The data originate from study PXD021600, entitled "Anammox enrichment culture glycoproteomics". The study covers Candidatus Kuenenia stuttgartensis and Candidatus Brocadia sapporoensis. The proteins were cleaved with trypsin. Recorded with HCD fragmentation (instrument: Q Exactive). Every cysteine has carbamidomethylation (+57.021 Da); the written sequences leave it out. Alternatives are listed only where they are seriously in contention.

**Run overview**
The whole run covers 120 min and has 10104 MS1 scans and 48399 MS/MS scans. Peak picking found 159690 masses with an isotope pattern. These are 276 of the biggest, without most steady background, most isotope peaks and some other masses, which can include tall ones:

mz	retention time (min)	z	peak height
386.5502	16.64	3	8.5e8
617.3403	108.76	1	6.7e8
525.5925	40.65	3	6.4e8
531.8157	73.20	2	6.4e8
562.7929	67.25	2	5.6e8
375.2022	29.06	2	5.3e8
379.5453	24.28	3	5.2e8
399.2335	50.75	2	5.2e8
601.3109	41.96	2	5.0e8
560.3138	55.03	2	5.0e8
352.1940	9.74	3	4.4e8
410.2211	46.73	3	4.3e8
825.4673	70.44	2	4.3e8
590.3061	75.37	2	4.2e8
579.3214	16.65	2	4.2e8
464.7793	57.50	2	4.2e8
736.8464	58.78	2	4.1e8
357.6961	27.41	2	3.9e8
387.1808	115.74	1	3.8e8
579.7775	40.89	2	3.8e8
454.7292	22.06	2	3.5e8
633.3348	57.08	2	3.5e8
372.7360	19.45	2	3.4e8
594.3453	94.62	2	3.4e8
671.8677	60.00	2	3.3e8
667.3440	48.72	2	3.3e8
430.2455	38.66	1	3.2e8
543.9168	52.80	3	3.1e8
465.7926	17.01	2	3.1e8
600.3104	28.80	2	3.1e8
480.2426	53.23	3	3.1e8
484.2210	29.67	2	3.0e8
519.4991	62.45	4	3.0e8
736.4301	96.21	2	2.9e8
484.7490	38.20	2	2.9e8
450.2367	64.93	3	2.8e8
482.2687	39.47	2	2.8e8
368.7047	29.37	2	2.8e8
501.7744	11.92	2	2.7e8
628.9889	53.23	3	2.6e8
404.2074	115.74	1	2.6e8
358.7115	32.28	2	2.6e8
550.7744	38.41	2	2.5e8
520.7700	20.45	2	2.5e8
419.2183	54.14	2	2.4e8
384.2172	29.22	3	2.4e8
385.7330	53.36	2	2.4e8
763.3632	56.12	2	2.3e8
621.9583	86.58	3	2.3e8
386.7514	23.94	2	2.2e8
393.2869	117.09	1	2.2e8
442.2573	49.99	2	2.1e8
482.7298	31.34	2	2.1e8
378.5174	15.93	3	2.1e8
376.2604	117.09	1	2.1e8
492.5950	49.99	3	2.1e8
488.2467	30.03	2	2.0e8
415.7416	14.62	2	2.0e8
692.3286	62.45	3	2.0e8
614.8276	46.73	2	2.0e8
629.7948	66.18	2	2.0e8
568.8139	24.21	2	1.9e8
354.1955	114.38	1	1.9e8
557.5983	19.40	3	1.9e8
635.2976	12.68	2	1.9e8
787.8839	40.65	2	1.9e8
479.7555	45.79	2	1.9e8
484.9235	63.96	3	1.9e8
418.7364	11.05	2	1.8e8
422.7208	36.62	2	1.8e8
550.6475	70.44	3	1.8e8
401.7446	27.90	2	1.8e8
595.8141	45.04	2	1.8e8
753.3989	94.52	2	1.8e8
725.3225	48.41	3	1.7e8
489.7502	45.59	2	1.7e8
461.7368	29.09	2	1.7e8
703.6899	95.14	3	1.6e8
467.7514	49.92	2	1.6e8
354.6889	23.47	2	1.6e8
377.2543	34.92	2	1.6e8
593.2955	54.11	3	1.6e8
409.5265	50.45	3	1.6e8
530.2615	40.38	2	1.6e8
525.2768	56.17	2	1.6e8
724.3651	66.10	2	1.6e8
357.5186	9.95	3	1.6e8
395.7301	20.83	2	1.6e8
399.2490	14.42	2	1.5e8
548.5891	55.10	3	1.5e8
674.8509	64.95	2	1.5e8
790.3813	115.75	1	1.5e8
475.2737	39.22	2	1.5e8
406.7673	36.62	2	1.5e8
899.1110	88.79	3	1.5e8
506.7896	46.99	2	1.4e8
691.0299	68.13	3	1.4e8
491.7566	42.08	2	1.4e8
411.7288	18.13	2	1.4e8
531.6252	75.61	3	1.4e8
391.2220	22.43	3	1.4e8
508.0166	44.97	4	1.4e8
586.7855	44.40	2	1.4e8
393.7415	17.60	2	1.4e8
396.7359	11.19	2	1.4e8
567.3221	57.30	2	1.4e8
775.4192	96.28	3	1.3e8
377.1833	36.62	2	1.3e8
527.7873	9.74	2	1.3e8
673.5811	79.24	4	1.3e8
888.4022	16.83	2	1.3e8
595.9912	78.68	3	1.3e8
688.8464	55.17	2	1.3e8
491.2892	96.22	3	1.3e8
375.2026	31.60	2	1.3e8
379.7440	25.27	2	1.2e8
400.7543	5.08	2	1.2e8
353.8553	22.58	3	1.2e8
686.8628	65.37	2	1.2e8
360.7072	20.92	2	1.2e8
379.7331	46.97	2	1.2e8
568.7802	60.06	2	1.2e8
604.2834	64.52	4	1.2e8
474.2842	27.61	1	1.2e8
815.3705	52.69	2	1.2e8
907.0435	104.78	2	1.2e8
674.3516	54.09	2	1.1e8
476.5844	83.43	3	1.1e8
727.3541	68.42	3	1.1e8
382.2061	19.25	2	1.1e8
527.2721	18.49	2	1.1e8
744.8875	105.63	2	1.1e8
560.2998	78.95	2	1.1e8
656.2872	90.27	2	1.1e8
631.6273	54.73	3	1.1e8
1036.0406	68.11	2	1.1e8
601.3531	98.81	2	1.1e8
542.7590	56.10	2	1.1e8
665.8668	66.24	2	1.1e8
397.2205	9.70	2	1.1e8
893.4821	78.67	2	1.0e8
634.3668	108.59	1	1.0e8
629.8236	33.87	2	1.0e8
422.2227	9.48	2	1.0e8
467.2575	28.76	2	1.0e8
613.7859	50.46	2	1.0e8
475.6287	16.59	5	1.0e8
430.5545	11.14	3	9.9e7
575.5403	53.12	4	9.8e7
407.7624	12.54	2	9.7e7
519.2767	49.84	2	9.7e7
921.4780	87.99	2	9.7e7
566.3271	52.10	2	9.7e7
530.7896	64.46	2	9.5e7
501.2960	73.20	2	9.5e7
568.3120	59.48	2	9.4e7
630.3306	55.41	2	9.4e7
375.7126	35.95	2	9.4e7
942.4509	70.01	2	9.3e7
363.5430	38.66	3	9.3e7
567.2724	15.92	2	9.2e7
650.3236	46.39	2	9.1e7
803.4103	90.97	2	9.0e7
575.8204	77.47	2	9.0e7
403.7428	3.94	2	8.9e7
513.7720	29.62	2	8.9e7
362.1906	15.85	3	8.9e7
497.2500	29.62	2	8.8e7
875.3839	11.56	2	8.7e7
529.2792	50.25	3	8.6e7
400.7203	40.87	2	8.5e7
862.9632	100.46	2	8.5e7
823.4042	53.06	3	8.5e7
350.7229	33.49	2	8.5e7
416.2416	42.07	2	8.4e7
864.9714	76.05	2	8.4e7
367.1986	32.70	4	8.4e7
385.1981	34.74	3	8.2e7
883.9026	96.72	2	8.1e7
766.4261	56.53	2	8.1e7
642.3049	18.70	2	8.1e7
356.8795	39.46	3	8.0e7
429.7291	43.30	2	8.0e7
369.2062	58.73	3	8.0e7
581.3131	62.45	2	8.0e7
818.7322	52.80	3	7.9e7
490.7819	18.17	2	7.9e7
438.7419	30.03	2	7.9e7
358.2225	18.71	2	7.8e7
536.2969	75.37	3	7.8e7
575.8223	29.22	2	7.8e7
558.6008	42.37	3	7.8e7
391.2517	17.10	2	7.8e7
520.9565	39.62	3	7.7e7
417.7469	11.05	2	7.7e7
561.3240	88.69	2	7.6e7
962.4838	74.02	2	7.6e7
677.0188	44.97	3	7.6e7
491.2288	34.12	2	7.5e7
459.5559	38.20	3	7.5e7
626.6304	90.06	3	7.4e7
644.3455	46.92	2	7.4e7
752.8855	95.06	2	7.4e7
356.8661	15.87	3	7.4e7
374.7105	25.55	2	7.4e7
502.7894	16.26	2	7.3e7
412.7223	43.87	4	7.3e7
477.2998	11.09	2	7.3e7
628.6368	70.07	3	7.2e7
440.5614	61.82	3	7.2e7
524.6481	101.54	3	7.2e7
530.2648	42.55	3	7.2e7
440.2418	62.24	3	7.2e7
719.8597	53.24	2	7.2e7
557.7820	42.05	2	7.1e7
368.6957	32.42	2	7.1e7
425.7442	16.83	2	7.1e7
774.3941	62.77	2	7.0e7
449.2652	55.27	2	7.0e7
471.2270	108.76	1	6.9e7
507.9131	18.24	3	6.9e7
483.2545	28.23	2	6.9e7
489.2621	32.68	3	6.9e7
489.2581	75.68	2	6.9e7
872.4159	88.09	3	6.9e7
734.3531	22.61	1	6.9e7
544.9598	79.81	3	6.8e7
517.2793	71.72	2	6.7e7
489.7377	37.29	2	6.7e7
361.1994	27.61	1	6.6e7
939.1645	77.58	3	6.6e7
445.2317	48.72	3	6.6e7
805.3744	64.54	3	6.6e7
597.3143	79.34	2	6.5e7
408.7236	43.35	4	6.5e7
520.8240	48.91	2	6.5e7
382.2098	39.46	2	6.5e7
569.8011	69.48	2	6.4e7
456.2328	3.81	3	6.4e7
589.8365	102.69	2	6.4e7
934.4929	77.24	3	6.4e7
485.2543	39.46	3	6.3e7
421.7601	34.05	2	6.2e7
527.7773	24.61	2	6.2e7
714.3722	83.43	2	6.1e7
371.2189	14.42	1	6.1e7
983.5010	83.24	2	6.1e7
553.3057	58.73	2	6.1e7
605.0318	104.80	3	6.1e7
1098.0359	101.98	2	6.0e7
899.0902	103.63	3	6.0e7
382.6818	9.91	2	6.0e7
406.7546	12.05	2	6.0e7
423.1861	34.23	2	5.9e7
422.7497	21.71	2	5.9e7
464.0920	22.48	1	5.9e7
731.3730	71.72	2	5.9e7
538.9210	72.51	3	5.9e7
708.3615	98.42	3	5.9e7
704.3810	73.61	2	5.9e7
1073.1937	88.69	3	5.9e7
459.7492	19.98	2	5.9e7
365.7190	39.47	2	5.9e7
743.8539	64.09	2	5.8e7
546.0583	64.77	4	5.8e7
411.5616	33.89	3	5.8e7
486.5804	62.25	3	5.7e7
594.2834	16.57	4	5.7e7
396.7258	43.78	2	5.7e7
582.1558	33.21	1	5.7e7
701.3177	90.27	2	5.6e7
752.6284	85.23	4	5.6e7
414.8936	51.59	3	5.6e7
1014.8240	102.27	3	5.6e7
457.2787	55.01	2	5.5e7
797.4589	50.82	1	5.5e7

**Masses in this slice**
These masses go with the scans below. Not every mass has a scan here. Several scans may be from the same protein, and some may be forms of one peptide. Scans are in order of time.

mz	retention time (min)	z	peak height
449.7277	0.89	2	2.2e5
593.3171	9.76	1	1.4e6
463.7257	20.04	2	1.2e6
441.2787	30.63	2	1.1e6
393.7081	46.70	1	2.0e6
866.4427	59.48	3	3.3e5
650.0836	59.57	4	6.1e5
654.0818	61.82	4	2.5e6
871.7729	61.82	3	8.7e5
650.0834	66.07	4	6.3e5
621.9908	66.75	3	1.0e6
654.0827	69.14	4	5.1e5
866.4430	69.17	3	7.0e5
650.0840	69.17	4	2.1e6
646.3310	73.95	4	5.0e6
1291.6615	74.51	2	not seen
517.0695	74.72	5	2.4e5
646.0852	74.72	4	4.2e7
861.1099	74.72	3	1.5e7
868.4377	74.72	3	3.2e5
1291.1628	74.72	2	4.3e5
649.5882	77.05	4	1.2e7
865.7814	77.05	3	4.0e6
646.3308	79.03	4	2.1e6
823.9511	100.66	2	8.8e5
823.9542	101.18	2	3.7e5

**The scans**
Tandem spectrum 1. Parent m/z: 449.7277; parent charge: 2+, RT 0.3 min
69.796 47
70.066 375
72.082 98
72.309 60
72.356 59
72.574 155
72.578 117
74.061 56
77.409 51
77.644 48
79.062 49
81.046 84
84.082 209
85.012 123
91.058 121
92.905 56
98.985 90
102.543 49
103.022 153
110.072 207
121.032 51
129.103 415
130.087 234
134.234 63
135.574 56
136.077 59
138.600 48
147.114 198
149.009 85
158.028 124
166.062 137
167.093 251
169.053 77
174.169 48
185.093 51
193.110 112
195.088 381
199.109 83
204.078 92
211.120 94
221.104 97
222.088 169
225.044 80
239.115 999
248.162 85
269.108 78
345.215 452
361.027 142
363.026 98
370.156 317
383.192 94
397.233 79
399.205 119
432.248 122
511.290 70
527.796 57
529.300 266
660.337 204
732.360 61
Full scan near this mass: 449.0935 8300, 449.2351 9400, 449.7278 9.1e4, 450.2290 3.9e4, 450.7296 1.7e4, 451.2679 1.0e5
Assigned peaks:
- y_1, 147.114
- y_2, 248.162
- y_3, 345.215
- y_4, 432.248
- y_5, 529.300
- y_6, 660.337
- y_7++, 399.205
- b_2, 239.115
- b_3, 370.156
- y_1-H2O, 129.103
- y_1-NH3, 130.087
- y_5-H2O, 511.290
- b_2-H2O, 221.104
- a_1, 74.061
- a_2, 211.120
- PS internal, 185.093
- PT internal, 199.109
- HM internal, 269.108
- PSPT internal, 383.192
- imm. P, 70.066
- imm. K-NH3, 84.082
- imm. H, 110.072
Candidate sequences:
1. THMPSPTK (0.99)
From: Nitrite oxidoreductase subunit A (narG, Q1PZD8, Kuenenia stuttgartiensis)

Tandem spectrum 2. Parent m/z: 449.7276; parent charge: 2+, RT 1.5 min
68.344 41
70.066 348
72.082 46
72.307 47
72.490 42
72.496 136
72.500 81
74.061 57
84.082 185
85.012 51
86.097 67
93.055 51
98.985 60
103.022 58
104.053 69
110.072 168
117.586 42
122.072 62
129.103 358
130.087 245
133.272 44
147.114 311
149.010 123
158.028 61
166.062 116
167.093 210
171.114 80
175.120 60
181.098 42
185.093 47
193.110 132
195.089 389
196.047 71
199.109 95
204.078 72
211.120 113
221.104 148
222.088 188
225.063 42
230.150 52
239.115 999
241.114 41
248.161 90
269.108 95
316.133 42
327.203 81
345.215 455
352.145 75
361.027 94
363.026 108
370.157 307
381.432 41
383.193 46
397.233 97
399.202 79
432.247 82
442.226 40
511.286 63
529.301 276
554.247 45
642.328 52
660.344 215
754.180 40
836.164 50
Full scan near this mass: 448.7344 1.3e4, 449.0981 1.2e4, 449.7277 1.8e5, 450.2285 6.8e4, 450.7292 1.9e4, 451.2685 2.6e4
Same precursor as scan 1. Shared peaks include scan 1's b_3, y_1, y_2, y_3, y_4, y_5, y_6 and y_7++.
Assigned peaks:
- y_1, 147.114
- y_2, 248.161
- y_3, 345.215
- y_4, 432.247
- y_5, 529.301
- y_6, 660.344
- y_7++, 399.202
- b_2, 239.115
- b_3, 370.157
- b_5, 554.247
- y_1-H2O, 129.103
- y_1-NH3, 130.087
- y_2-H2O, 230.150
- y_3-H2O, 327.203
- y_5-H2O, 511.286
- y_6-H2O, 642.328
- b_2-H2O, 221.104
- b_3-H2O, 352.145
- a_1, 74.061
- a_2, 211.120
- PT-CO internal, 171.114
- PT-H2O internal, 181.098
- PS internal, 185.093
- PT internal, 199.109
- HM-CO internal, 241.114
- HM internal, 269.108
- MPS internal, 316.133
- PSPT internal, 383.193
- imm. P, 70.066
- imm. K-NH3, 84.082
- imm. M, 104.053
- imm. H, 110.072
Candidate sequences:
1. THMPSPTK (0.99)
From: Nitrite oxidoreductase subunit A (narG, Q1PZD8, Kuenenia stuttgartiensis)

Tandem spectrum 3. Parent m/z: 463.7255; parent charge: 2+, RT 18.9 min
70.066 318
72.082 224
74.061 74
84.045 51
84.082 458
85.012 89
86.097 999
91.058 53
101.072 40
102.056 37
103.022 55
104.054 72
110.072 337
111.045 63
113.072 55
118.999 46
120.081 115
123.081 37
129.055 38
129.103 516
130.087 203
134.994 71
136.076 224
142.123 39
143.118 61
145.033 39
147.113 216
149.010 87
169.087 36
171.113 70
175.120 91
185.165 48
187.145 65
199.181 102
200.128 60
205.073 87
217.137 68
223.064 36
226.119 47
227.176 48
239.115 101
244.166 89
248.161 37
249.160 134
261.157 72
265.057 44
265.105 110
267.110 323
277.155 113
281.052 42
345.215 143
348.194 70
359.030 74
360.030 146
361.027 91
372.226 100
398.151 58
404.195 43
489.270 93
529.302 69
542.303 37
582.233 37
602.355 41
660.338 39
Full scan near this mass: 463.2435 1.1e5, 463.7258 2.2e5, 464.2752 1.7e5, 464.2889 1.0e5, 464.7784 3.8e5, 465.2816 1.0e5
Against scan 1, the neutral mass is about 28.00 Da heavier. Shared peaks include scan 1's y_1, y_2, y_3, y_5 and y_6. Moved by the same mass: scan 1's b_2 to 267.110, b_3 to 398.151.
Assigned peaks:
- y_1, 147.113
- y_2, 248.161
- y_3, 345.215
- y_5, 529.302
- y_6, 660.338
- b_2, 267.110
- b_3, 398.151
- b_5, 582.233
- y_1-H2O, 129.103
- y_1-NH3, 130.087
- a_1, 102.056
- a_2, 239.115
- imm. P, 70.066
- imm. T, 74.061
- imm. K-NH3, 84.082
- imm. M, 104.054
- imm. H, 110.072
Candidate sequences:
1. [Formyl]-THMPSPTK (0.70)
2. T[Formyl]HMPSPTK (0.15)
3. something unlisted (0.15)
Too few site-determining ions to place the modification firmly.
From: Nitrite oxidoreductase subunit A (narG, Q1PZD8, Kuenenia stuttgartiensis)

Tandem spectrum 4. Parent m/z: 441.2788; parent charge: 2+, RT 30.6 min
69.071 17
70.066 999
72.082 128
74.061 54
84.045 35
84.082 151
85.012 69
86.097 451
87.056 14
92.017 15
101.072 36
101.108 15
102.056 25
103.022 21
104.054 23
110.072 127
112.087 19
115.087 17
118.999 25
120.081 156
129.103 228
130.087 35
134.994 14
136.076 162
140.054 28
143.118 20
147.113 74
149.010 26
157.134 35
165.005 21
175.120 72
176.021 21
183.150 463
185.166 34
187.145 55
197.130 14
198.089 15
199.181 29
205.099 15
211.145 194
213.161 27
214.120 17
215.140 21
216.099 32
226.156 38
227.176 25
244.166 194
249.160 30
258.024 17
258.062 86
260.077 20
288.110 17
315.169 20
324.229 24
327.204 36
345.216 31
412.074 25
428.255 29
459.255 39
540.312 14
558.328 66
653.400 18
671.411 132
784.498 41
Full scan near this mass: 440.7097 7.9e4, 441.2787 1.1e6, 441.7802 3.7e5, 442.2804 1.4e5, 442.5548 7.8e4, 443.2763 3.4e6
Assigned peaks:
- y_1, 147.113
- y_2, 244.166
- y_3, 345.216
- y_4, 459.255
- y_5, 558.328
- y_6, 671.411
- y_7, 784.498
- b_2, 211.145
- b_3, 324.229
- y_1-H2O, 129.103
- y_1-NH3, 130.087
- y_2-H2O, 226.156
- y_3-H2O, 327.204
- y_5-H2O, 540.312
- y_6-H2O, 653.400
- a_2, 183.150
- IV-CO internal, 185.166
- NT-H2O internal, 198.089
- LI-CO internal, 199.181
- IV internal, 213.161
- VN internal, 214.120
- NT internal, 216.099
- LI internal, 227.176
- VNT internal, 315.169
- IVNT internal, 428.255
- imm. P, 70.066
- imm. V, 72.082
- imm. T, 74.061
- imm. K-NH3, 84.082
- imm. L/I, 86.097
- imm. N, 87.056
- imm. K, 101.108
Candidate sequences:
1. PLIVNTPK (0.99)
From: Nitrite oxidoreductase subunit A (narG, Q1PZD8, Kuenenia stuttgartiensis)

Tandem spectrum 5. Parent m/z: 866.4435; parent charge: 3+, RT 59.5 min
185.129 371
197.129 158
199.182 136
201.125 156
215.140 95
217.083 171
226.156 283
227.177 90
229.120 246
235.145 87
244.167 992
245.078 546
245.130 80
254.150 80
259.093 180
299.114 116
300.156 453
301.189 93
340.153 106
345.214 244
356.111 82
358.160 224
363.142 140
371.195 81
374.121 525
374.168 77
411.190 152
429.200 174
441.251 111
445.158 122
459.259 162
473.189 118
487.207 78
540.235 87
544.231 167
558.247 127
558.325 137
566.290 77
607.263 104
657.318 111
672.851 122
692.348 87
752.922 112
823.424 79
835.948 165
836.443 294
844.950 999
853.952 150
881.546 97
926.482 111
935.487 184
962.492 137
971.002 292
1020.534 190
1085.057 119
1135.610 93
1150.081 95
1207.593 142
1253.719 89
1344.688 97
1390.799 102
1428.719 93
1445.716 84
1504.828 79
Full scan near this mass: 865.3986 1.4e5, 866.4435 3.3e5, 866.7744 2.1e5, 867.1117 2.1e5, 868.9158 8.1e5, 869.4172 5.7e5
Against scan 4, this peptide measures about 1715.77 Da heavier. Recurring here: scan 4's y_2, y_3, y_4 and y_5.
Assigned peaks:
- y_2, 244.167
- y_3, 345.214
- y_4, 459.259
- y_5, 558.325
- y_8, 881.546
- y_11, 1253.719
- y_12, 1390.799
- y_13, 1504.828
- y_13++, 752.922
- y_14++, 853.952
- y_15++, 935.487
- y_16++, 971.002
- y_17++, 1020.534
- y_18++, 1085.057
- b_2, 185.129
- b_3, 300.156
- b_4, 429.200
- b_5, 558.247
- b_6, 657.318
- y_2-H2O, 226.156
- y_4-H2O, 441.251
- y_14-H2O++, 844.950
- y_15-H2O++, 926.482
- y_16-NH3++, 962.492
- b_4-H2O, 411.190
- b_5-H2O, 540.235
- LI-CO internal, 199.182
- LD-CO internal, 201.125
- SE internal, 217.083
- LI internal, 227.177
- LD internal, 229.120
- DE internal, 245.078
- EE internal, 259.093
- LDE-H2O internal, 340.153
- DEE-H2O internal, 356.111
- LDE internal, 358.160
- DEE internal, 374.121
- DEEV internal, 473.189
- LDEE internal, 487.207
Candidate sequences:
1. ALDEEVAYW[Oxidation]NHSERPLIVNTPK (0.90)
From: Nitrite oxidoreductase subunit A (narG, Q1PZD8, Kuenenia stuttgartiensis)

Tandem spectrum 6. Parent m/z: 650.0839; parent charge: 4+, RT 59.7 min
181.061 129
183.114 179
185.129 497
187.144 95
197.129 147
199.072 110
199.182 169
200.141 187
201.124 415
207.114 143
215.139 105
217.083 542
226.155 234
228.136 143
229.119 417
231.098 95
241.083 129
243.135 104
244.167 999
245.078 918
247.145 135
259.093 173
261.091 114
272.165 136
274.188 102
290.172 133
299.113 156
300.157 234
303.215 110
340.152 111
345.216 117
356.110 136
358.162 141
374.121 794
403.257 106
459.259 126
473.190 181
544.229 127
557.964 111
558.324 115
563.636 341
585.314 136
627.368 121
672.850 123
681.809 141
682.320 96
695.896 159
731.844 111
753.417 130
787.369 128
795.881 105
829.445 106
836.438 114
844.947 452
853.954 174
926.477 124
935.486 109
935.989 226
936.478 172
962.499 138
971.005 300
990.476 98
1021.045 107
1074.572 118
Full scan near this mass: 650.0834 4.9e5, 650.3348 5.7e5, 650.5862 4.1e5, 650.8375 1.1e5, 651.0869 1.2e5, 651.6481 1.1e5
The same neutral mass as scan 5, at another charge and at about the same time. Shared peaks include scan 5's b_3, y_2, y_3, y_4, y_5, y_14++, y_15++ and y_16++.
Assigned peaks:
- y_2, 244.167
- y_3, 345.216
- y_4, 459.259
- y_5, 558.324
- y_11++, 627.368
- y_12++, 695.896
- y_14++, 853.954
- y_15++, 935.486
- y_16++, 971.005
- b_2, 185.129
- b_3, 300.157
- y_2-H2O, 226.155
- y_14-H2O++, 844.947
- y_15-H2O++, 926.477
- y_16-NH3++, 962.499
- a_3, 272.165
- LDE-H2O internal, 340.152
- DEE-H2O internal, 356.110
- LDE internal, 358.162
- DEE internal, 374.121
- DEEV internal, 473.190
- y_15++ 13C, 935.989
Candidate sequences:
1. ALDEEVAYW[Oxidation]NHSERPLIVNTPK (0.70)
2. something unlisted (0.30)
From: Nitrite oxidoreductase subunit A (narG, Q1PZD8, Kuenenia stuttgartiensis), if the peptide is right

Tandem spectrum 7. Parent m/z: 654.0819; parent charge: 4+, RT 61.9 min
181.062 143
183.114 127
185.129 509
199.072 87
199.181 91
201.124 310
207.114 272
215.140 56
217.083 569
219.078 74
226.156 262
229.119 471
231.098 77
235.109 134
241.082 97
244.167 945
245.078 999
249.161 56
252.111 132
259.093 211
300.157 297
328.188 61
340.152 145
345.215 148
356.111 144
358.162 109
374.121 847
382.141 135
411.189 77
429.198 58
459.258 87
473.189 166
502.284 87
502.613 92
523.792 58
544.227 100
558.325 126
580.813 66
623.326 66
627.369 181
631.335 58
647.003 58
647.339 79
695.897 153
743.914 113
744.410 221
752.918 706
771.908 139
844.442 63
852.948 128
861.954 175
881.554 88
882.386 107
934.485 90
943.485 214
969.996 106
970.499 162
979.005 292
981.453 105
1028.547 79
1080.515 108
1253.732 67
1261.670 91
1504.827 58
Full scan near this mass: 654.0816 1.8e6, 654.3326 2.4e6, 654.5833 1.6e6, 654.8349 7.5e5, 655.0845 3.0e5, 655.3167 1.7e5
Against scan 5, this peptide measures about 15.99 Da heavier. Shared peaks include scan 5's y_2, y_3, y_4, y_5, y_8, y_11, y_13 and y_13++. Shifted by that mass, divided by the ion's charge: that scan's y_14++ to 861.954, y_15++ to 943.485, y_16++ to 979.005, y_17++ to 1028.547.
Assigned peaks:
- y_2, 244.167
- y_3, 345.215
- y_4, 459.258
- y_5, 558.325
- y_8, 881.554
- y_11, 1253.732
- y_11++, 627.369
- y_12++, 695.897
- y_13, 1504.827
- y_13++, 752.918
- y_13+++, 502.284
- y_14++, 861.954
- y_15++, 943.485
- y_16++, 979.005
- y_17++, 1028.547
- b_2, 185.129
- b_3, 300.157
- b_4, 429.198
- y_2-H2O, 226.156
- y_3-NH3, 328.188
- y_13-H2O++, 743.914
- y_13-NH3++, 744.410
- y_14-H2O++, 852.948
- y_15-H2O++, 934.485
- y_16-H2O++, 969.996
- y_16-NH3++, 970.499
- b_4-H2O, 411.189
- SE-H2O internal, 199.072
- LD-CO internal, 201.124
- AY-CO internal, 207.114
- SE internal, 217.083
- LD internal, 229.119
- EE-CO internal, 231.098
- AY internal, 235.109
- EE-H2O internal, 241.082
- DE internal, 245.078
- NH internal, 252.111
- EE internal, 259.093
- LDE-H2O internal, 340.152
- DEE-H2O internal, 356.111
- LDE internal, 358.162
- DEE internal, 374.121
- YW[Dioxidation] internal, 382.141
- DEEV internal, 473.189
Candidate sequences:
1. ALDEEVAYW[Dioxidation]NHSERPLIVNTPK (0.90)
From: Nitrite oxidoreductase subunit A (narG, Q1PZD8, Kuenenia stuttgartiensis)

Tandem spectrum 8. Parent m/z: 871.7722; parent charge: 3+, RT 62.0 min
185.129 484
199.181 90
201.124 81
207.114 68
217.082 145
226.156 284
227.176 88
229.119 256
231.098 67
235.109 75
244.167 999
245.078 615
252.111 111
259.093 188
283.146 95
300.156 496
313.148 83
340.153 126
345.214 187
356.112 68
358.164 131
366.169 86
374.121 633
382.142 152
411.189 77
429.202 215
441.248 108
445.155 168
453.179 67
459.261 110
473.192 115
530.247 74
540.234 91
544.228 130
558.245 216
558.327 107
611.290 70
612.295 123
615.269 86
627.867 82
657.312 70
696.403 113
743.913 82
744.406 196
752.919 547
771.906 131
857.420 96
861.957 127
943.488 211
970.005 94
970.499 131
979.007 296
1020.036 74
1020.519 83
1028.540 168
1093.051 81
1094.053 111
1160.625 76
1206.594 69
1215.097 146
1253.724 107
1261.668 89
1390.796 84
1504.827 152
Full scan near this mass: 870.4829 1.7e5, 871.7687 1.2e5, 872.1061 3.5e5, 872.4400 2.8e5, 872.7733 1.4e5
The same neutral mass as scan 7, in a different charge state and at about the same time. Shared peaks include scan 7's y_5, y_11, y_13, y_13++, y_14++, y_15++, y_16++ and y_17++.
Assigned peaks:
- y_2, 244.167
- y_3, 345.214
- y_4, 459.261
- y_5, 558.327
- y_11, 1253.724
- y_12, 1390.796
- y_13, 1504.827
- y_13++, 752.919
- y_14++, 861.957
- y_15++, 943.488
- y_16++, 979.007
- y_17++, 1028.540
- y_18++, 1093.051
- y_20++, 1215.097
- b_2, 185.129
- b_3, 300.156
- b_4, 429.202
- b_5, 558.245
- b_6, 657.312
- y_2-H2O, 226.156
- y_4-H2O, 441.248
- y_13-H2O++, 743.913
- y_13-NH3++, 744.406
- y_16-H2O++, 970.005
- y_16-NH3++, 970.499
- y_17-NH3++, 1020.036
- y_20-NH3++, 1206.594
- b_4-H2O, 411.189
- b_5-H2O, 540.234
- a_5, 530.247
- LI-CO internal, 199.181
- LD-CO internal, 201.124
- AY-CO internal, 207.114
- SE internal, 217.082
- LI internal, 227.176
- LD internal, 229.119
- EE-CO internal, 231.098
- AY internal, 235.109
- DE internal, 245.078
- NH internal, 252.111
- EE internal, 259.093
- LDE-H2O internal, 340.153
- DEE-H2O internal, 356.112
- LDE internal, 358.164
- DEE internal, 374.121
- YW[Dioxidation] internal, 382.142
- AYW[Dioxidation] internal, 453.179
- DEEV internal, 473.192
Candidate sequences:
1. ALDEEVAYW[Dioxidation]NHSERPLIVNTPK (0.90)
From: Nitrite oxidoreductase subunit A (narG, Q1PZD8, Kuenenia stuttgartiensis)

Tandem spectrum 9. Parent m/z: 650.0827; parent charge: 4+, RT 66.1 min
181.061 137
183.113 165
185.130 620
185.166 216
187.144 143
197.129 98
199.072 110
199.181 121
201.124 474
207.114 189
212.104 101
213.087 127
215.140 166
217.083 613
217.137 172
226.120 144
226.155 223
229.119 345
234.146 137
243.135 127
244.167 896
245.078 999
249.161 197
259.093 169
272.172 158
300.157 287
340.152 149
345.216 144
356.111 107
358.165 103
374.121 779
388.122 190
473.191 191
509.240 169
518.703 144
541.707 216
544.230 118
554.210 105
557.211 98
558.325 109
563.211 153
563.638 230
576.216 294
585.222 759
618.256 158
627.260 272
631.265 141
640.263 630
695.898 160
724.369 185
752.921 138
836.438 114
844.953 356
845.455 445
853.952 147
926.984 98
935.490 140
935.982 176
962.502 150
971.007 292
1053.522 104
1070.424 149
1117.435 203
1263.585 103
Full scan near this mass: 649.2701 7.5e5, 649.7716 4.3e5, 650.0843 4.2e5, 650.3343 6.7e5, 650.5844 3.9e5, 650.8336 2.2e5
Assigned peaks:
- y_2, 244.167
- y_3, 345.216
- y_5, 558.325
- y_12++, 695.898
- y_13++, 752.921
- y_14++, 853.952
- y_15++, 935.490
- y_16++, 971.007
- b_2, 185.130
- b_3, 300.157
- y_2-H2O, 226.155
- y_14-H2O++, 844.953
- y_15-NH3++, 926.984
- y_16-NH3++, 962.502
- LDE-H2O internal, 340.152
- DEE-H2O internal, 356.111
- LDE internal, 358.165
- DEE internal, 374.121
- DEEV internal, 473.191
- y_14-H2O++ 13C, 845.455
Candidate sequences:
1. ALDEEVAYW[Oxidation]NHSERPLIVNTPK (0.40)
2. something unlisted (0.60)
From: Nitrite oxidoreductase subunit A (narG, Q1PZD8, Kuenenia stuttgartiensis), if the peptide is right

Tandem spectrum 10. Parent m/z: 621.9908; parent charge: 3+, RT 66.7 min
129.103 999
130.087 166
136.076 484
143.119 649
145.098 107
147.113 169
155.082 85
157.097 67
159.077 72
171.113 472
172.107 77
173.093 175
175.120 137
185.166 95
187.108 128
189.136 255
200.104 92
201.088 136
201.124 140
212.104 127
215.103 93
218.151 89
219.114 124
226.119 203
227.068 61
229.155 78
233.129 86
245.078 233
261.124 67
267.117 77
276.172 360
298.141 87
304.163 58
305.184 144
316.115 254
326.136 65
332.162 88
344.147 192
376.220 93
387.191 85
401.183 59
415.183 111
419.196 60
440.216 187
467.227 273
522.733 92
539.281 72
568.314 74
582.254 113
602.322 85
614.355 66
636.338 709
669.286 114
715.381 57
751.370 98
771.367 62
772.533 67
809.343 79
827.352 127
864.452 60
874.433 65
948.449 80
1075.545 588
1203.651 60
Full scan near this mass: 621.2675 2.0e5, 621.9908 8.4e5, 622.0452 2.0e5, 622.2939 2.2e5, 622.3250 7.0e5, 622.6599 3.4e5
Assigned peaks:
- y_1, 147.113
- y_2, 218.151
- y_3, 305.184
- y_4, 376.220
- y_5, 539.281
- y_6, 636.338
- y_7, 751.370
- y_8, 864.452
- y_10, 1075.545
- y_11, 1203.651
- y_11++, 602.322
- b_2, 171.113
- b_4, 415.183
- y_1-H2O, 129.103
- y_1-NH3, 130.087
- y_2-NH3, 201.124
- y_16-NH3++, 874.433
- a_2, 143.119
- a_4, 387.191
- AS internal, 159.077
- AE-CO internal, 173.093
- DV-CO internal, 187.108
- AE internal, 201.088
- PN internal, 212.104
- DV internal, 215.103
- ED-H2O internal, 227.068
- PY-CO internal, 233.129
- ED internal, 245.078
- PY internal, 261.124
- FK internal, 276.172
- AED internal, 316.115
- EDV-H2O internal, 326.136
- PYA internal, 332.162
- EDV internal, 344.147
- PYAS internal, 419.196
- PNLD internal, 440.216
- imm. Y, 136.076
Candidate sequences:
1. VAEDVFKPNLDPYASAK (0.99)
From: Nitrite oxidoreductase subunit A (narG, Q1PZD8, Kuenenia stuttgartiensis)

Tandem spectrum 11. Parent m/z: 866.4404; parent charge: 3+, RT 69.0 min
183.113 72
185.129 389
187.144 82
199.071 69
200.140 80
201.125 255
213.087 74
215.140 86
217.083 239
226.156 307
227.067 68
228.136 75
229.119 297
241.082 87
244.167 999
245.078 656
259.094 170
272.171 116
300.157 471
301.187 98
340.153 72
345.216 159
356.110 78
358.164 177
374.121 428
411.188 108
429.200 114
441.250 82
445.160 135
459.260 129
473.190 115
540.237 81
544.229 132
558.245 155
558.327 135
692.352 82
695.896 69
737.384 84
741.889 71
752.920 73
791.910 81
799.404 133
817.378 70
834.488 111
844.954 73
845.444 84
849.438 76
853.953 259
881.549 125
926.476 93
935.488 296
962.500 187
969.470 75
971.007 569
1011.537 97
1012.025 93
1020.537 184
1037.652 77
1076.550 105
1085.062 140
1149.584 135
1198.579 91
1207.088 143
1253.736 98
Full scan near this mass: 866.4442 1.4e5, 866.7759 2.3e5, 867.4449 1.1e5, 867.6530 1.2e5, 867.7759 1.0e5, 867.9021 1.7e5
Same precursor as scan 5, but 9 min later. The peaks in common include scan 5's y_8, y_11, y_13++, y_14++, y_15++, y_16++, y_17++ and y_18++.
Assigned peaks:
- y_2, 244.167
- y_3, 345.216
- y_4, 459.260
- y_5, 558.327
- y_8, 881.549
- y_9, 1037.652
- y_11, 1253.736
- y_12++, 695.896
- y_13++, 752.920
- y_14++, 853.953
- y_15++, 935.488
- y_16++, 971.007
- y_17++, 1020.537
- y_18++, 1085.062
- y_19++, 1149.584
- y_20++, 1207.088
- b_2, 185.129
- b_3, 300.157
- b_4, 429.200
- b_5, 558.245
- y_2-H2O, 226.156
- y_4-H2O, 441.250
- y_14-H2O++, 844.954
- y_14-NH3++, 845.444
- y_15-H2O++, 926.476
- y_16-NH3++, 962.500
- y_17-H2O++, 1011.537
- y_17-NH3++, 1012.025
- y_18-NH3++, 1076.550
- y_20-NH3++, 1198.579
- b_4-H2O, 411.188
- b_5-H2O, 540.237
- SE-H2O internal, 199.071
- LD-CO internal, 201.125
- SE internal, 217.083
- DE-H2O internal, 227.067
- LD internal, 229.119
- EE-H2O internal, 241.082
- DE internal, 245.078
- EE internal, 259.094
- LDE-H2O internal, 340.153
- DEE-H2O internal, 356.110
- LDE internal, 358.164
- DEE internal, 374.121
- DEEV internal, 473.190
Candidate sequences:
1. ALDEEVAYW[Oxidation]NHSERPLIVNTPK (0.90)
From: Nitrite oxidoreductase subunit A (narG, Q1PZD8, Kuenenia stuttgartiensis)

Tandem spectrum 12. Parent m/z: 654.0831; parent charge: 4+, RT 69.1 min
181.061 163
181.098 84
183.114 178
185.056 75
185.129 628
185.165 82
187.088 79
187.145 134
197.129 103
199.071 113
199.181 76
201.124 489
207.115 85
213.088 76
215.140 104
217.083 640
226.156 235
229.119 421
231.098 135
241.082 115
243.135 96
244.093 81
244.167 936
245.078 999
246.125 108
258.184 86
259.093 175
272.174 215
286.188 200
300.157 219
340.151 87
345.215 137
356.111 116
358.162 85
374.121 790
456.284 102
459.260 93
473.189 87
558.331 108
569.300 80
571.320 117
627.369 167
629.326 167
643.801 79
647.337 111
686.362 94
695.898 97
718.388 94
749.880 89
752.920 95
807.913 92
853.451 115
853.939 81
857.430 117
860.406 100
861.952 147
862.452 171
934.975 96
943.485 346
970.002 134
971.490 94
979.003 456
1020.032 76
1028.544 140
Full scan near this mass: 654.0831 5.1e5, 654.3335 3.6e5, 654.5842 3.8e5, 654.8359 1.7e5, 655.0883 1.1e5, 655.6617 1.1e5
Same precursor as scan 7, but 7 min later. Shared peaks include scan 7's y_5, y_11++, y_12++, y_13++, y_14++, y_15++, y_16++ and y_17++.
Assigned peaks:
- y_2, 244.167
- y_3, 345.215
- y_4, 459.260
- y_5, 558.331
- y_11++, 627.369
- y_12++, 695.898
- y_13++, 752.920
- y_14++, 861.952
- y_15++, 943.485
- y_15+++, 629.326
- y_16++, 979.003
- y_17++, 1028.544
- b_2, 185.129
- b_3, 300.157
- y_2-H2O, 226.156
- y_15-NH3++, 934.975
- y_16-H2O++, 970.002
- y_17-NH3++, 1020.032
- LDE-H2O internal, 340.151
- DEE-H2O internal, 356.111
- LDE internal, 358.162
- DEE internal, 374.121
- DEEV internal, 473.189
- y_14++ 13C, 862.452
Candidate sequences:
1. ALDEEVAYW[Dioxidation]NHSERPLIVNTPK (0.90)
From: Nitrite oxidoreductase subunit A (narG, Q1PZD8, Kuenenia stuttgartiensis)

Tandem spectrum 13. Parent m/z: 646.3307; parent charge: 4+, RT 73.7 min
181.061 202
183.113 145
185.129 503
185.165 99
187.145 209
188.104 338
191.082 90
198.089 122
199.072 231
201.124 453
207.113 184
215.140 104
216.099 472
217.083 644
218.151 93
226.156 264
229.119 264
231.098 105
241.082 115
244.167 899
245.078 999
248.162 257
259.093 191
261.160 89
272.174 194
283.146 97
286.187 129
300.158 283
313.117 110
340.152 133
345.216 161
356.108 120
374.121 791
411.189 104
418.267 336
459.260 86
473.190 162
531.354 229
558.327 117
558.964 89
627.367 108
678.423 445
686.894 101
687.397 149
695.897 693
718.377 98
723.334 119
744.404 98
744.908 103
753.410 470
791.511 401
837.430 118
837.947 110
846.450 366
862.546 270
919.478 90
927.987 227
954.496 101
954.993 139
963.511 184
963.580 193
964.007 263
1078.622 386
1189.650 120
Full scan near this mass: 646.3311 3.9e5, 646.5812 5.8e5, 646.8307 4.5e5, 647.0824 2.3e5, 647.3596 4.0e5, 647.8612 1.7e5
Compared with scan 11, this peptide measures about 15.01 Da lighter. Shared peaks include scan 11's b_2, b_3, y_2, y_3, y_4, y_5 and y_12++. Moved by the same mass, divided by the ion's charge: that scan's y_14++ to 846.450, y_15++ to 927.987.
Assigned peaks:
- y_2, 244.167
- y_3, 345.216
- y_4, 459.260
- y_5, 558.327
- y_11++, 627.367
- y_12++, 695.897
- y_13++, 753.410
- y_14++, 846.450
- y_15++, 927.987
- b_2, 185.129
- b_3, 300.158
- y_2-H2O, 226.156
- y_12-H2O++, 686.894
- y_13-H2O++, 744.404
- y_15-NH3++, 919.478
- y_16-H2O++, 954.496
- y_16-NH3++, 954.993
- b_4-H2O, 411.189
- DEE-H2O internal, 356.108
- DEE internal, 374.121
- DEEV internal, 473.190
- y_12-H2O++ 13C, 687.397
- y_13-H2O++ 13C, 744.908
Candidate sequences:
1. ALDEEVAYWN[Deamidated]HSERPLIVNTPK (0.99)
From: Nitrite oxidoreductase subunit A (narG, Q1PZD8, Kuenenia stuttgartiensis)

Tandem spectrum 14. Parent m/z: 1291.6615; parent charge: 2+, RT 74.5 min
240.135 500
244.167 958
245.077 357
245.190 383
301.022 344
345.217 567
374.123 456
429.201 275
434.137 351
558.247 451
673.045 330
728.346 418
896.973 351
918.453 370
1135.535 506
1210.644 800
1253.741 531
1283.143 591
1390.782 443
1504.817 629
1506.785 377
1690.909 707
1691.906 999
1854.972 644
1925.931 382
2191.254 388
Assigned peaks:
- y_2, 244.167
- y_3, 345.217
- y_11, 1253.741
- y_12, 1390.782
- y_13, 1504.817
- y_14, 1690.909
- b_4, 429.201
- b_5, 558.247
- b_7, 728.346
- DEE internal, 374.123
- y_14 13C, 1691.906
Candidate sequences:
1. ALDEEVAYWNHSERPLIVNTPK picked at isotope +1 (0.85)
2. something unlisted (0.15)
From: Nitrite oxidoreductase subunit A (narG, Q1PZD8, Kuenenia stuttgartiensis)

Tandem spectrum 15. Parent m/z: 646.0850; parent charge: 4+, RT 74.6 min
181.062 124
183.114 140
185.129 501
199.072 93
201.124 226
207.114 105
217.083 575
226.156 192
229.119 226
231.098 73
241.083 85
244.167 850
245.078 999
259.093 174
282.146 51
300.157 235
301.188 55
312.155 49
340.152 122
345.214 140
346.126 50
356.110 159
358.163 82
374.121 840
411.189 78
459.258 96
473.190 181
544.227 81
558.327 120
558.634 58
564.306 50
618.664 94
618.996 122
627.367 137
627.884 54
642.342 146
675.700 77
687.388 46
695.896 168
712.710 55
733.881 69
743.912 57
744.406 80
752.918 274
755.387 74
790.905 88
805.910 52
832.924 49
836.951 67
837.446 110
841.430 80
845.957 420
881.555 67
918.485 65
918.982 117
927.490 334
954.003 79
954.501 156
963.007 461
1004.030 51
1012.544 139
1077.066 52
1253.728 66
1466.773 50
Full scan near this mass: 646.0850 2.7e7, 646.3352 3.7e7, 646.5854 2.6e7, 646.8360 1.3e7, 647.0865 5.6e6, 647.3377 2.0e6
Against scan 13, the neutral mass is about 0.98 Da lighter. Shared peaks include scan 13's b_2, b_3, y_2, y_3, y_4, y_5, y_11++ and y_12++. Shifted by that mass, divided by the ion's charge: scan 13's y_13++ to 752.918, y_14++ to 845.957, y_15++ to 927.490.
Assigned peaks:
- y_2, 244.167
- y_3, 345.214
- y_4, 459.258
- y_5, 558.327
- y_8, 881.555
- y_11, 1253.728
- y_11++, 627.367
- y_12++, 695.896
- y_13++, 752.918
- y_14++, 845.957
- y_14+++, 564.306
- y_15++, 927.490
- y_15+++, 618.664
- y_16++, 963.007
- y_16+++, 642.342
- y_17++, 1012.544
- y_18++, 1077.066
- b_2, 185.129
- b_3, 300.157
- y_2-H2O, 226.156
- y_12-NH3++, 687.388
- y_13-H2O++, 743.912
- y_13-NH3++, 744.406
- y_14-H2O++, 836.951
- y_14-NH3++, 837.446
- y_15-H2O++, 918.485
- y_15-NH3++, 918.982
- y_16-H2O++, 954.003
- y_16-NH3++, 954.501
- y_17-NH3++, 1004.030
- b_3-H2O, 282.146
- b_4-H2O, 411.189
- SE-H2O internal, 199.072
- LD-CO internal, 201.124
- SE internal, 217.083
- LD internal, 229.119
- EE-CO internal, 231.098
- EE-H2O internal, 241.083
- DE internal, 245.078
- EE internal, 259.093
- LDE-H2O internal, 340.152
- DEE-H2O internal, 356.110
- LDE internal, 358.163
- DEE internal, 374.121
- DEEV internal, 473.190
- y_15+++ 13C, 618.996
Candidate sequences:
1. ALDEEVAYWNHSERPLIVNTPK (0.99)
From: Nitrite oxidoreductase subunit A (narG, Q1PZD8, Kuenenia stuttgartiensis)

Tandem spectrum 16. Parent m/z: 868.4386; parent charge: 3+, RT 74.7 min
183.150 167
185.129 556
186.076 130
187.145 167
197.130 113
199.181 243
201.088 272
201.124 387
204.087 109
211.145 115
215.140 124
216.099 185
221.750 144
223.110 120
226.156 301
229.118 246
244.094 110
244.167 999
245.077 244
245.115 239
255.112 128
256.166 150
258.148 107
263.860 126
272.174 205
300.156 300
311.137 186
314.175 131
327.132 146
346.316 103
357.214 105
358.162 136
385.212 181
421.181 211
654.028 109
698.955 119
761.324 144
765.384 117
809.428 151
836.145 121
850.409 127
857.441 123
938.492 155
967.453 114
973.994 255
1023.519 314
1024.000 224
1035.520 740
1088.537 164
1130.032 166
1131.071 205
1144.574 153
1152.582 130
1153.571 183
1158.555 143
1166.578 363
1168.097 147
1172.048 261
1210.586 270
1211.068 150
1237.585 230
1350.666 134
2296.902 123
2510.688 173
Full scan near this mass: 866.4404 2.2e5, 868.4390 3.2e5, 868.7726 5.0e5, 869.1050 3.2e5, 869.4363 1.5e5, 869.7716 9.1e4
Assigned peaks:
- y_2, 244.167
- y_15++, 938.492
- y_16++, 973.994
- y_17++, 1023.519
- y_19++, 1152.582
- b_2, 185.129
- b_3, 300.156
- b_19++, 1130.032
- y_2-H2O, 226.156
- b_20-NH3++, 1172.048
- LDE internal, 358.162
Candidate sequences:
1. ALDEEVAYWNHSERPLIVNTPK with a sodium ion in place of a proton (+21.982 Da); the site is not settled (0.40)
2. something unlisted (0.60)
From: Nitrite oxidoreductase subunit A (narG, Q1PZD8, Kuenenia stuttgartiensis), if the peptide is right

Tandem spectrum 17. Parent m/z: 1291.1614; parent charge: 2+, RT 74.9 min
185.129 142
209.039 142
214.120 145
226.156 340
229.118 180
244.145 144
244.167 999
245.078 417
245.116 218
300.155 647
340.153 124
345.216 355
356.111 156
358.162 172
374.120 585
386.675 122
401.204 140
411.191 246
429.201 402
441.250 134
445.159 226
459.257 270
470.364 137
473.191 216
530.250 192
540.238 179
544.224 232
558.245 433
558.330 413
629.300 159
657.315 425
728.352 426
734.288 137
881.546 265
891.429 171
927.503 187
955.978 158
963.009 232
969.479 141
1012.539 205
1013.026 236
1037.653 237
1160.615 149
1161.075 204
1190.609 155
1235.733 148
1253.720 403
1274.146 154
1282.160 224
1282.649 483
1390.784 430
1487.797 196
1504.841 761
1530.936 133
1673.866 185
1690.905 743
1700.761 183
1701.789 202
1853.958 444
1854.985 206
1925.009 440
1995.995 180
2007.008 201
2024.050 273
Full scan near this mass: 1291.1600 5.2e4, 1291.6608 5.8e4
Same neutral mass as scan 15, in a different charge state and at about the same time. The peaks in common include scan 15's y_3, y_4, y_5, y_8, y_11, y_15++, y_16++ and y_17++.
Assigned peaks:
- y_2, 244.167
- y_3, 345.216
- y_4, 459.257
- y_5, 558.330
- y_8, 881.546
- y_9, 1037.653
- y_11, 1253.720
- y_12, 1390.784
- y_13, 1504.841
- y_14, 1690.905
- y_15, 1853.958
- y_15++, 927.503
- y_16, 1925.009
- y_16++, 963.009
- y_17, 2024.050
- y_17++, 1012.539
- b_2, 185.129
- b_3, 300.155
- b_4, 429.201
- b_5, 558.245
- b_6, 657.315
- b_7, 728.352
- b_14, 1700.761
- y_2-H2O, 226.156
- y_4-H2O, 441.250
- y_11-H2O, 1235.733
- y_13-NH3, 1487.797
- y_14-NH3, 1673.866
- y_17-NH3, 2007.008
- b_4-H2O, 411.191
- b_5-H2O, 540.238
- b_20-NH3++, 1161.075
- a_4, 401.204
- a_5, 530.250
- prec-H2O++, 1282.160
- prec-NH3++, 1282.649
- VN internal, 214.120
- LD internal, 229.118
- DE internal, 245.078
- LDE-H2O internal, 340.153
- DEE-H2O internal, 356.111
- LDE internal, 358.162
- DEE internal, 374.120
- DEEV internal, 473.191
Candidate sequences:
1. ALDEEVAYWNHSERPLIVNTPK (0.99)
From: Nitrite oxidoreductase subunit A (narG, Q1PZD8, Kuenenia stuttgartiensis)

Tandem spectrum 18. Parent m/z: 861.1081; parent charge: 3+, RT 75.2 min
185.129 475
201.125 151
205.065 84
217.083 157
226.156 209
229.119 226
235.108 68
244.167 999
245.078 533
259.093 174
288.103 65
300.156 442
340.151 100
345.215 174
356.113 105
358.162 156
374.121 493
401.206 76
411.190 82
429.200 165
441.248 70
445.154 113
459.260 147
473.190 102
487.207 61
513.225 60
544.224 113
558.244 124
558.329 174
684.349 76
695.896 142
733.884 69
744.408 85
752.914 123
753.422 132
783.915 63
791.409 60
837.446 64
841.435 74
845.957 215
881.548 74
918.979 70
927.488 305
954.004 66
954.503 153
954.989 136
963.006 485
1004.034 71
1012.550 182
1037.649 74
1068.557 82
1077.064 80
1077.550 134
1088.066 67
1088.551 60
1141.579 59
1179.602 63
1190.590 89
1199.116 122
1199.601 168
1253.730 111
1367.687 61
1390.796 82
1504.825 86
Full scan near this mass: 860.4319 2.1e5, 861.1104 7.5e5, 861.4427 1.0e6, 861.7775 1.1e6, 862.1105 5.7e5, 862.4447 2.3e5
The same neutral mass as scan 17, in a different charge state and at about the same time. The peaks in common include that scan's y_8, y_9, y_11, y_12, y_13, y_15++, y_16++ and y_17++.
Assigned peaks:
- y_2, 244.167
- y_3, 345.215
- y_4, 459.260
- y_5, 558.329
- y_8, 881.548
- y_9, 1037.649
- y_11, 1253.730
- y_12, 1390.796
- y_12++, 695.896
- y_13, 1504.825
- y_13++, 752.914
- y_14++, 845.957
- y_15++, 927.488
- y_16++, 963.006
- y_17++, 1012.550
- y_18++, 1077.064
- y_19++, 1141.579
- y_20++, 1199.116
- b_2, 185.129
- b_3, 300.156
- b_4, 429.200
- b_5, 558.244
- y_2-H2O, 226.156
- y_4-H2O, 441.248
- y_13-NH3++, 744.408
- y_14-NH3++, 837.446
- y_15-NH3++, 918.979
- y_16-H2O++, 954.004
- y_16-NH3++, 954.503
- y_17-NH3++, 1004.034
- y_18-NH3++, 1068.557
- y_20-NH3++, 1190.590
- b_4-H2O, 411.190
- a_4, 401.206
- LD-CO internal, 201.125
- SE internal, 217.083
- LD internal, 229.119
- AY internal, 235.108
- DE internal, 245.078
- EE internal, 259.093
- LDE-H2O internal, 340.151
- DEE-H2O internal, 356.113
- LDE internal, 358.162
- DEE internal, 374.121
- DEEV internal, 473.190
- LDEE internal, 487.207
- y_13++ 13C, 753.422
Candidate sequences:
1. ALDEEVAYWNHSERPLIVNTPK (0.99)
From: Nitrite oxidoreductase subunit A (narG, Q1PZD8, Kuenenia stuttgartiensis)

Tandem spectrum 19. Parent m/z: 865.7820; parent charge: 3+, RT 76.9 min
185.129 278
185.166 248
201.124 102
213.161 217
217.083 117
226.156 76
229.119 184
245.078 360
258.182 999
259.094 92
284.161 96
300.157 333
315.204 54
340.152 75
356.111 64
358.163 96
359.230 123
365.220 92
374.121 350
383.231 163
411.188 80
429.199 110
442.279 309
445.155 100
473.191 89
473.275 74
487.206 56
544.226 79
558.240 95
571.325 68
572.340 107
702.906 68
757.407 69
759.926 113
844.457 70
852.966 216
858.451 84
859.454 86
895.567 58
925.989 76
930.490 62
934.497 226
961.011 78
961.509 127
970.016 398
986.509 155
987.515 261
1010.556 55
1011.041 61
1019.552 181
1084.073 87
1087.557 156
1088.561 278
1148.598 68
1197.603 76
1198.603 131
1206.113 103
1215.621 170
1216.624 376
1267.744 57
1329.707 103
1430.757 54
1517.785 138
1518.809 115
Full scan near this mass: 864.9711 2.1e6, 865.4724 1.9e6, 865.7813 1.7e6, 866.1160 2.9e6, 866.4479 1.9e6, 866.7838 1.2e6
Assigned peaks: no assignments
Candidate sequences: unidentified

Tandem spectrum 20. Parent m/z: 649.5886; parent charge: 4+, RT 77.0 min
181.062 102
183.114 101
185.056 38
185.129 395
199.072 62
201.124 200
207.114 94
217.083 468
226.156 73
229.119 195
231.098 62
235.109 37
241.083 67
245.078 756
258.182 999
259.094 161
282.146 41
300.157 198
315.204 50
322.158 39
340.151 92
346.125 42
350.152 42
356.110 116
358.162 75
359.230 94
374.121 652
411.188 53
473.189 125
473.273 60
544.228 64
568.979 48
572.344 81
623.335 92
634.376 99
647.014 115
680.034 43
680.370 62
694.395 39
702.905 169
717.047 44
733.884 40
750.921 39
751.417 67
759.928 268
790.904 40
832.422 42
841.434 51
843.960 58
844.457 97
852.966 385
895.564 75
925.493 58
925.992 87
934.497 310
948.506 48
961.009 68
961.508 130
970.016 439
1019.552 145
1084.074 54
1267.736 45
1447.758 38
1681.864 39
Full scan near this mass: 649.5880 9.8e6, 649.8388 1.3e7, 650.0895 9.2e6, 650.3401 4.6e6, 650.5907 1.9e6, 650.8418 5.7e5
Assigned peaks: no assignments
Candidate sequences: no confident match

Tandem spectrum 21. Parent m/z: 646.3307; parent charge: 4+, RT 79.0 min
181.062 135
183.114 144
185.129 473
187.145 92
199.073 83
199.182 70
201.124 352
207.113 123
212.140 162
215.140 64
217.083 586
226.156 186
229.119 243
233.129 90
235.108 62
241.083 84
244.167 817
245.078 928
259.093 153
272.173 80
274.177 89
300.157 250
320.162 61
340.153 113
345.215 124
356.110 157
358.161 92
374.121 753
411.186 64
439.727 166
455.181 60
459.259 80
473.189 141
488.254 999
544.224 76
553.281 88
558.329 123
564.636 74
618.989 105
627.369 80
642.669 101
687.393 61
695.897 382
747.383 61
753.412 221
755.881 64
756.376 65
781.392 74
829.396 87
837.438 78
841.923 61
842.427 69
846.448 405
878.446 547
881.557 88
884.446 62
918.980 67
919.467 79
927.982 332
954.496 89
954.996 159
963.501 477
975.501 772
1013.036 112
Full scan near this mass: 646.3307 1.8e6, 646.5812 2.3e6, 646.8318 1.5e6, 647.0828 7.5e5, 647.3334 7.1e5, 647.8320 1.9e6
Same precursor as scan 13, but 5 min later. Shared peaks include scan 13's y_3, y_4, y_5, y_11++, y_12++, y_13++, y_14++ and y_15++.
Assigned peaks:
- y_2, 244.167
- y_3, 345.215
- y_4, 459.259
- y_5, 558.329
- y_8, 881.557
- y_11++, 627.369
- y_12++, 695.897
- y_13++, 753.412
- y_14++, 846.448
- y_14+++, 564.636
- y_15++, 927.982
- y_15+++, 618.989
- y_16++, 963.501
- y_16+++, 642.669
- y_17++, 1013.036
- b_2, 185.129
- b_3, 300.157
- y_2-H2O, 226.156
- y_14-H2O++, 837.438
- y_15-H2O++, 918.980
- y_15-NH3++, 919.467
- y_16-H2O++, 954.496
- y_16-NH3++, 954.996
- b_4-H2O, 411.186
- LDE-H2O internal, 340.153
- DEE-H2O internal, 356.110
- LDE internal, 358.161
- DEE internal, 374.121
- DEEV internal, 473.189
Candidate sequences:
1. ALDEEVAYWN[Deamidated]HSERPLIVNTPK (0.99)
From: Nitrite oxidoreductase subunit A (narG, Q1PZD8, Kuenenia stuttgartiensis)

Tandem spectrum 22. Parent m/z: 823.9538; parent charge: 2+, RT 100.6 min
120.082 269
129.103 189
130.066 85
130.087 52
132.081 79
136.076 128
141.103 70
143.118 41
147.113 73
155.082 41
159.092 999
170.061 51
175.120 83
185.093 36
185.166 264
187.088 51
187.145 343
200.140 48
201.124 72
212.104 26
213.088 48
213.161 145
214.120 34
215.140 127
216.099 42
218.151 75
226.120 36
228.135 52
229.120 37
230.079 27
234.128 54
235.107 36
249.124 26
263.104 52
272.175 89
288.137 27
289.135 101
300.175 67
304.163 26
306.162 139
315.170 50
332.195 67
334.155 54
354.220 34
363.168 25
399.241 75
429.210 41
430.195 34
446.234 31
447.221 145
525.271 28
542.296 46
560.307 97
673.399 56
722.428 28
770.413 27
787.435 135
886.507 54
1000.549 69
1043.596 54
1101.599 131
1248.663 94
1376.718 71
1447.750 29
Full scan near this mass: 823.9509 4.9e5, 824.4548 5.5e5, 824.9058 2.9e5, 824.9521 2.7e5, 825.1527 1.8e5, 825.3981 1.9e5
Assigned peaks:
- y_1, 147.113
- y_2, 218.151
- y_3, 332.195
- y_4, 447.221
- y_5, 560.307
- y_7, 787.435
- y_8, 886.507
- y_9, 1000.549
- y_10, 1101.599
- y_11, 1248.663
- b_2, 213.161
- b_3, 399.241
- y_1-H2O, 129.103
- y_1-NH3, 130.087
- y_2-H2O, 200.140
- y_2-NH3, 201.124
- y_3-NH3, 315.170
- y_4-H2O, 429.210
- y_4-NH3, 430.195
- y_7-NH3, 770.413
- y_10-H2O++, 542.296
- a_2, 185.166
- NV internal, 214.120
- TN internal, 216.099
- NL internal, 228.135
- IN[Deamidated] internal, 229.120
- N[Deamidated]N internal, 230.079
- FT internal, 249.124
- LW-CO internal, 272.175
- LW internal, 300.175
- WF-CO internal, 306.162
- WF internal, 334.155
- FTN internal, 363.168
- imm. F, 120.082
- imm. W, 159.092
Candidate sequences:
1. VLWFTNVNLIN[Deamidated]NAK (0.95)
From: Nitrite oxidoreductase subunit A (narG, Q1PZD8, Kuenenia stuttgartiensis)

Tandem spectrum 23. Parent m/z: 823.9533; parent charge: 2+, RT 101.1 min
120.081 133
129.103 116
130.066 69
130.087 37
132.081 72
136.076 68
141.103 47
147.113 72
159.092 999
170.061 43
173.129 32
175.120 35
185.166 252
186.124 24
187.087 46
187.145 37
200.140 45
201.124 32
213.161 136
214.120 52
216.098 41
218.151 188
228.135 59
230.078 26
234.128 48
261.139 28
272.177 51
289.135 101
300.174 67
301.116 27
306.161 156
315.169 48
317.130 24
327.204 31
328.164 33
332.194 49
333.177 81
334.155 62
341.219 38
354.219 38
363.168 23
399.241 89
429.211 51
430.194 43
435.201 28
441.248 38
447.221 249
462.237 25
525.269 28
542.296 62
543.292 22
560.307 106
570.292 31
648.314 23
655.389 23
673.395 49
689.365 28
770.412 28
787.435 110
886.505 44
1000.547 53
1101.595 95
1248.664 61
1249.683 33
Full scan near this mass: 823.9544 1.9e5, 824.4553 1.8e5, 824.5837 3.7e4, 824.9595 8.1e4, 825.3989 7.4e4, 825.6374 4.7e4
The same precursor as scan 22 and at about the same time. A modification may sit on another residue here, which would move the fragments between the two sites. The peaks in common include scan 22's y_2, y_4, y_5, y_7, y_8, y_9, y_10 and y_11.
Assigned peaks:
- y_1, 147.113
- y_2, 218.151
- y_3, 333.177
- y_4, 447.221
- y_5, 560.307
- y_6, 673.395
- y_7, 787.435
- y_8, 886.505
- y_9, 1000.547
- y_10, 1101.595
- y_11, 1248.664
- b_2, 213.161
- b_3, 399.241
- y_1-H2O, 129.103
- y_1-NH3, 130.087
- y_2-H2O, 200.140
- y_2-NH3, 201.124
- y_3-H2O, 315.169
- y_4-H2O, 429.211
- y_4-NH3, 430.194
- y_7-NH3, 770.412
- y_10-H2O++, 542.296
- a_2, 185.166
- NV-CO internal, 186.124
- NV internal, 214.120
- TN internal, 216.098
- NL internal, 228.135
- NN[Deamidated] internal, 230.078
- LW-CO internal, 272.177
- LW internal, 300.174
- NN[Deamidated]A internal, 301.116
- WF-CO internal, 306.161
- VNL internal, 327.204
- NVN internal, 328.164
- WF internal, 334.155
- NLI internal, 341.219
- FTN internal, 363.168
- WFT internal, 435.201
- NVNL internal, 441.248
- FTNV internal, 462.237
- imm. F, 120.081
- imm. W, 159.092
Candidate sequences:
1. VLWFTNVNLINN[Deamidated]AK (0.70)
2. VLWFTNVNLIN[Deamidated]NAK (0.30)
Too few site-determining ions to place the modification firmly.
From: Nitrite oxidoreductase subunit A (narG, Q1PZD8, Kuenenia stuttgartiensis)

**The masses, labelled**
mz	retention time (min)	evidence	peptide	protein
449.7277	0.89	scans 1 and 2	THMPSPTK	narG
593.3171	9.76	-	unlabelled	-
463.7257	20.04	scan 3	[Formyl]-THMPSPTK (site uncertain)	narG
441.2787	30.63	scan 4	PLIVNTPK	narG
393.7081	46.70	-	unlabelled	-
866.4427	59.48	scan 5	ALDEEVAYW[Oxidation]NHSERPLIVNTPK	narG
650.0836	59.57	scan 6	ALDEEVAYW[Oxidation]NHSERPLIVNTPK (uncertain)	narG, if the peptide is right
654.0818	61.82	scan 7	ALDEEVAYW[Dioxidation]NHSERPLIVNTPK	narG
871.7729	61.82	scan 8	ALDEEVAYW[Dioxidation]NHSERPLIVNTPK	narG
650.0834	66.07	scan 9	ALDEEVAYW[Oxidation]NHSERPLIVNTPK (only a guess)	narG, if the peptide is right
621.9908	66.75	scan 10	VAEDVFKPNLDPYASAK	narG
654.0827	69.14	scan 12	ALDEEVAYW[Dioxidation]NHSERPLIVNTPK	narG
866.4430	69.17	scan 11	ALDEEVAYW[Oxidation]NHSERPLIVNTPK	narG
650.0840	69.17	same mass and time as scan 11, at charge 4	ALDEEVAYW[Oxidation]NHSERPLIVNTPK	narG
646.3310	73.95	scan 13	ALDEEVAYWN[Deamidated]HSERPLIVNTPK	narG
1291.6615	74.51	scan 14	ALDEEVAYWNHSERPLIVNTPK picked at isotope +1	narG
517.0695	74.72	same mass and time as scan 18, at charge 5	ALDEEVAYWNHSERPLIVNTPK	narG
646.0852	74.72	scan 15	ALDEEVAYWNHSERPLIVNTPK	narG
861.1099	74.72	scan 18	ALDEEVAYWNHSERPLIVNTPK	narG
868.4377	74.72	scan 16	ALDEEVAYWNHSERPLIVNTPK plus a sodium ion in place of a proton (+21.982 Da), site not determined (only a guess)	narG, if the peptide is right
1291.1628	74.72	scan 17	ALDEEVAYWNHSERPLIVNTPK	narG
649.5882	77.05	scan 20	unlabelled	-
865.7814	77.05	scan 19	unlabelled	-
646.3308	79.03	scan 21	ALDEEVAYWN[Deamidated]HSERPLIVNTPK	narG
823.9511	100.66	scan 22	VLWFTNVNLIN[Deamidated]NAK	narG
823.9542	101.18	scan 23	VLWFTNVNLINN[Deamidated]AK (site uncertain)	narG

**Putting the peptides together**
- Scans 1, 2, 3, 4, 5, 7, 8, 10, 11, 12, 13, 14, 15, 17, 18, 21, 22 and 23: 5 peptides of Nitrite oxidoreductase subunit A (narG, Q1PZD8, Kuenenia stuttgartiensis). These scans cover residues 585-601, 609-630 and 640-661 of its 1148 residues. Scans 6, 9 and 16 may belong here too.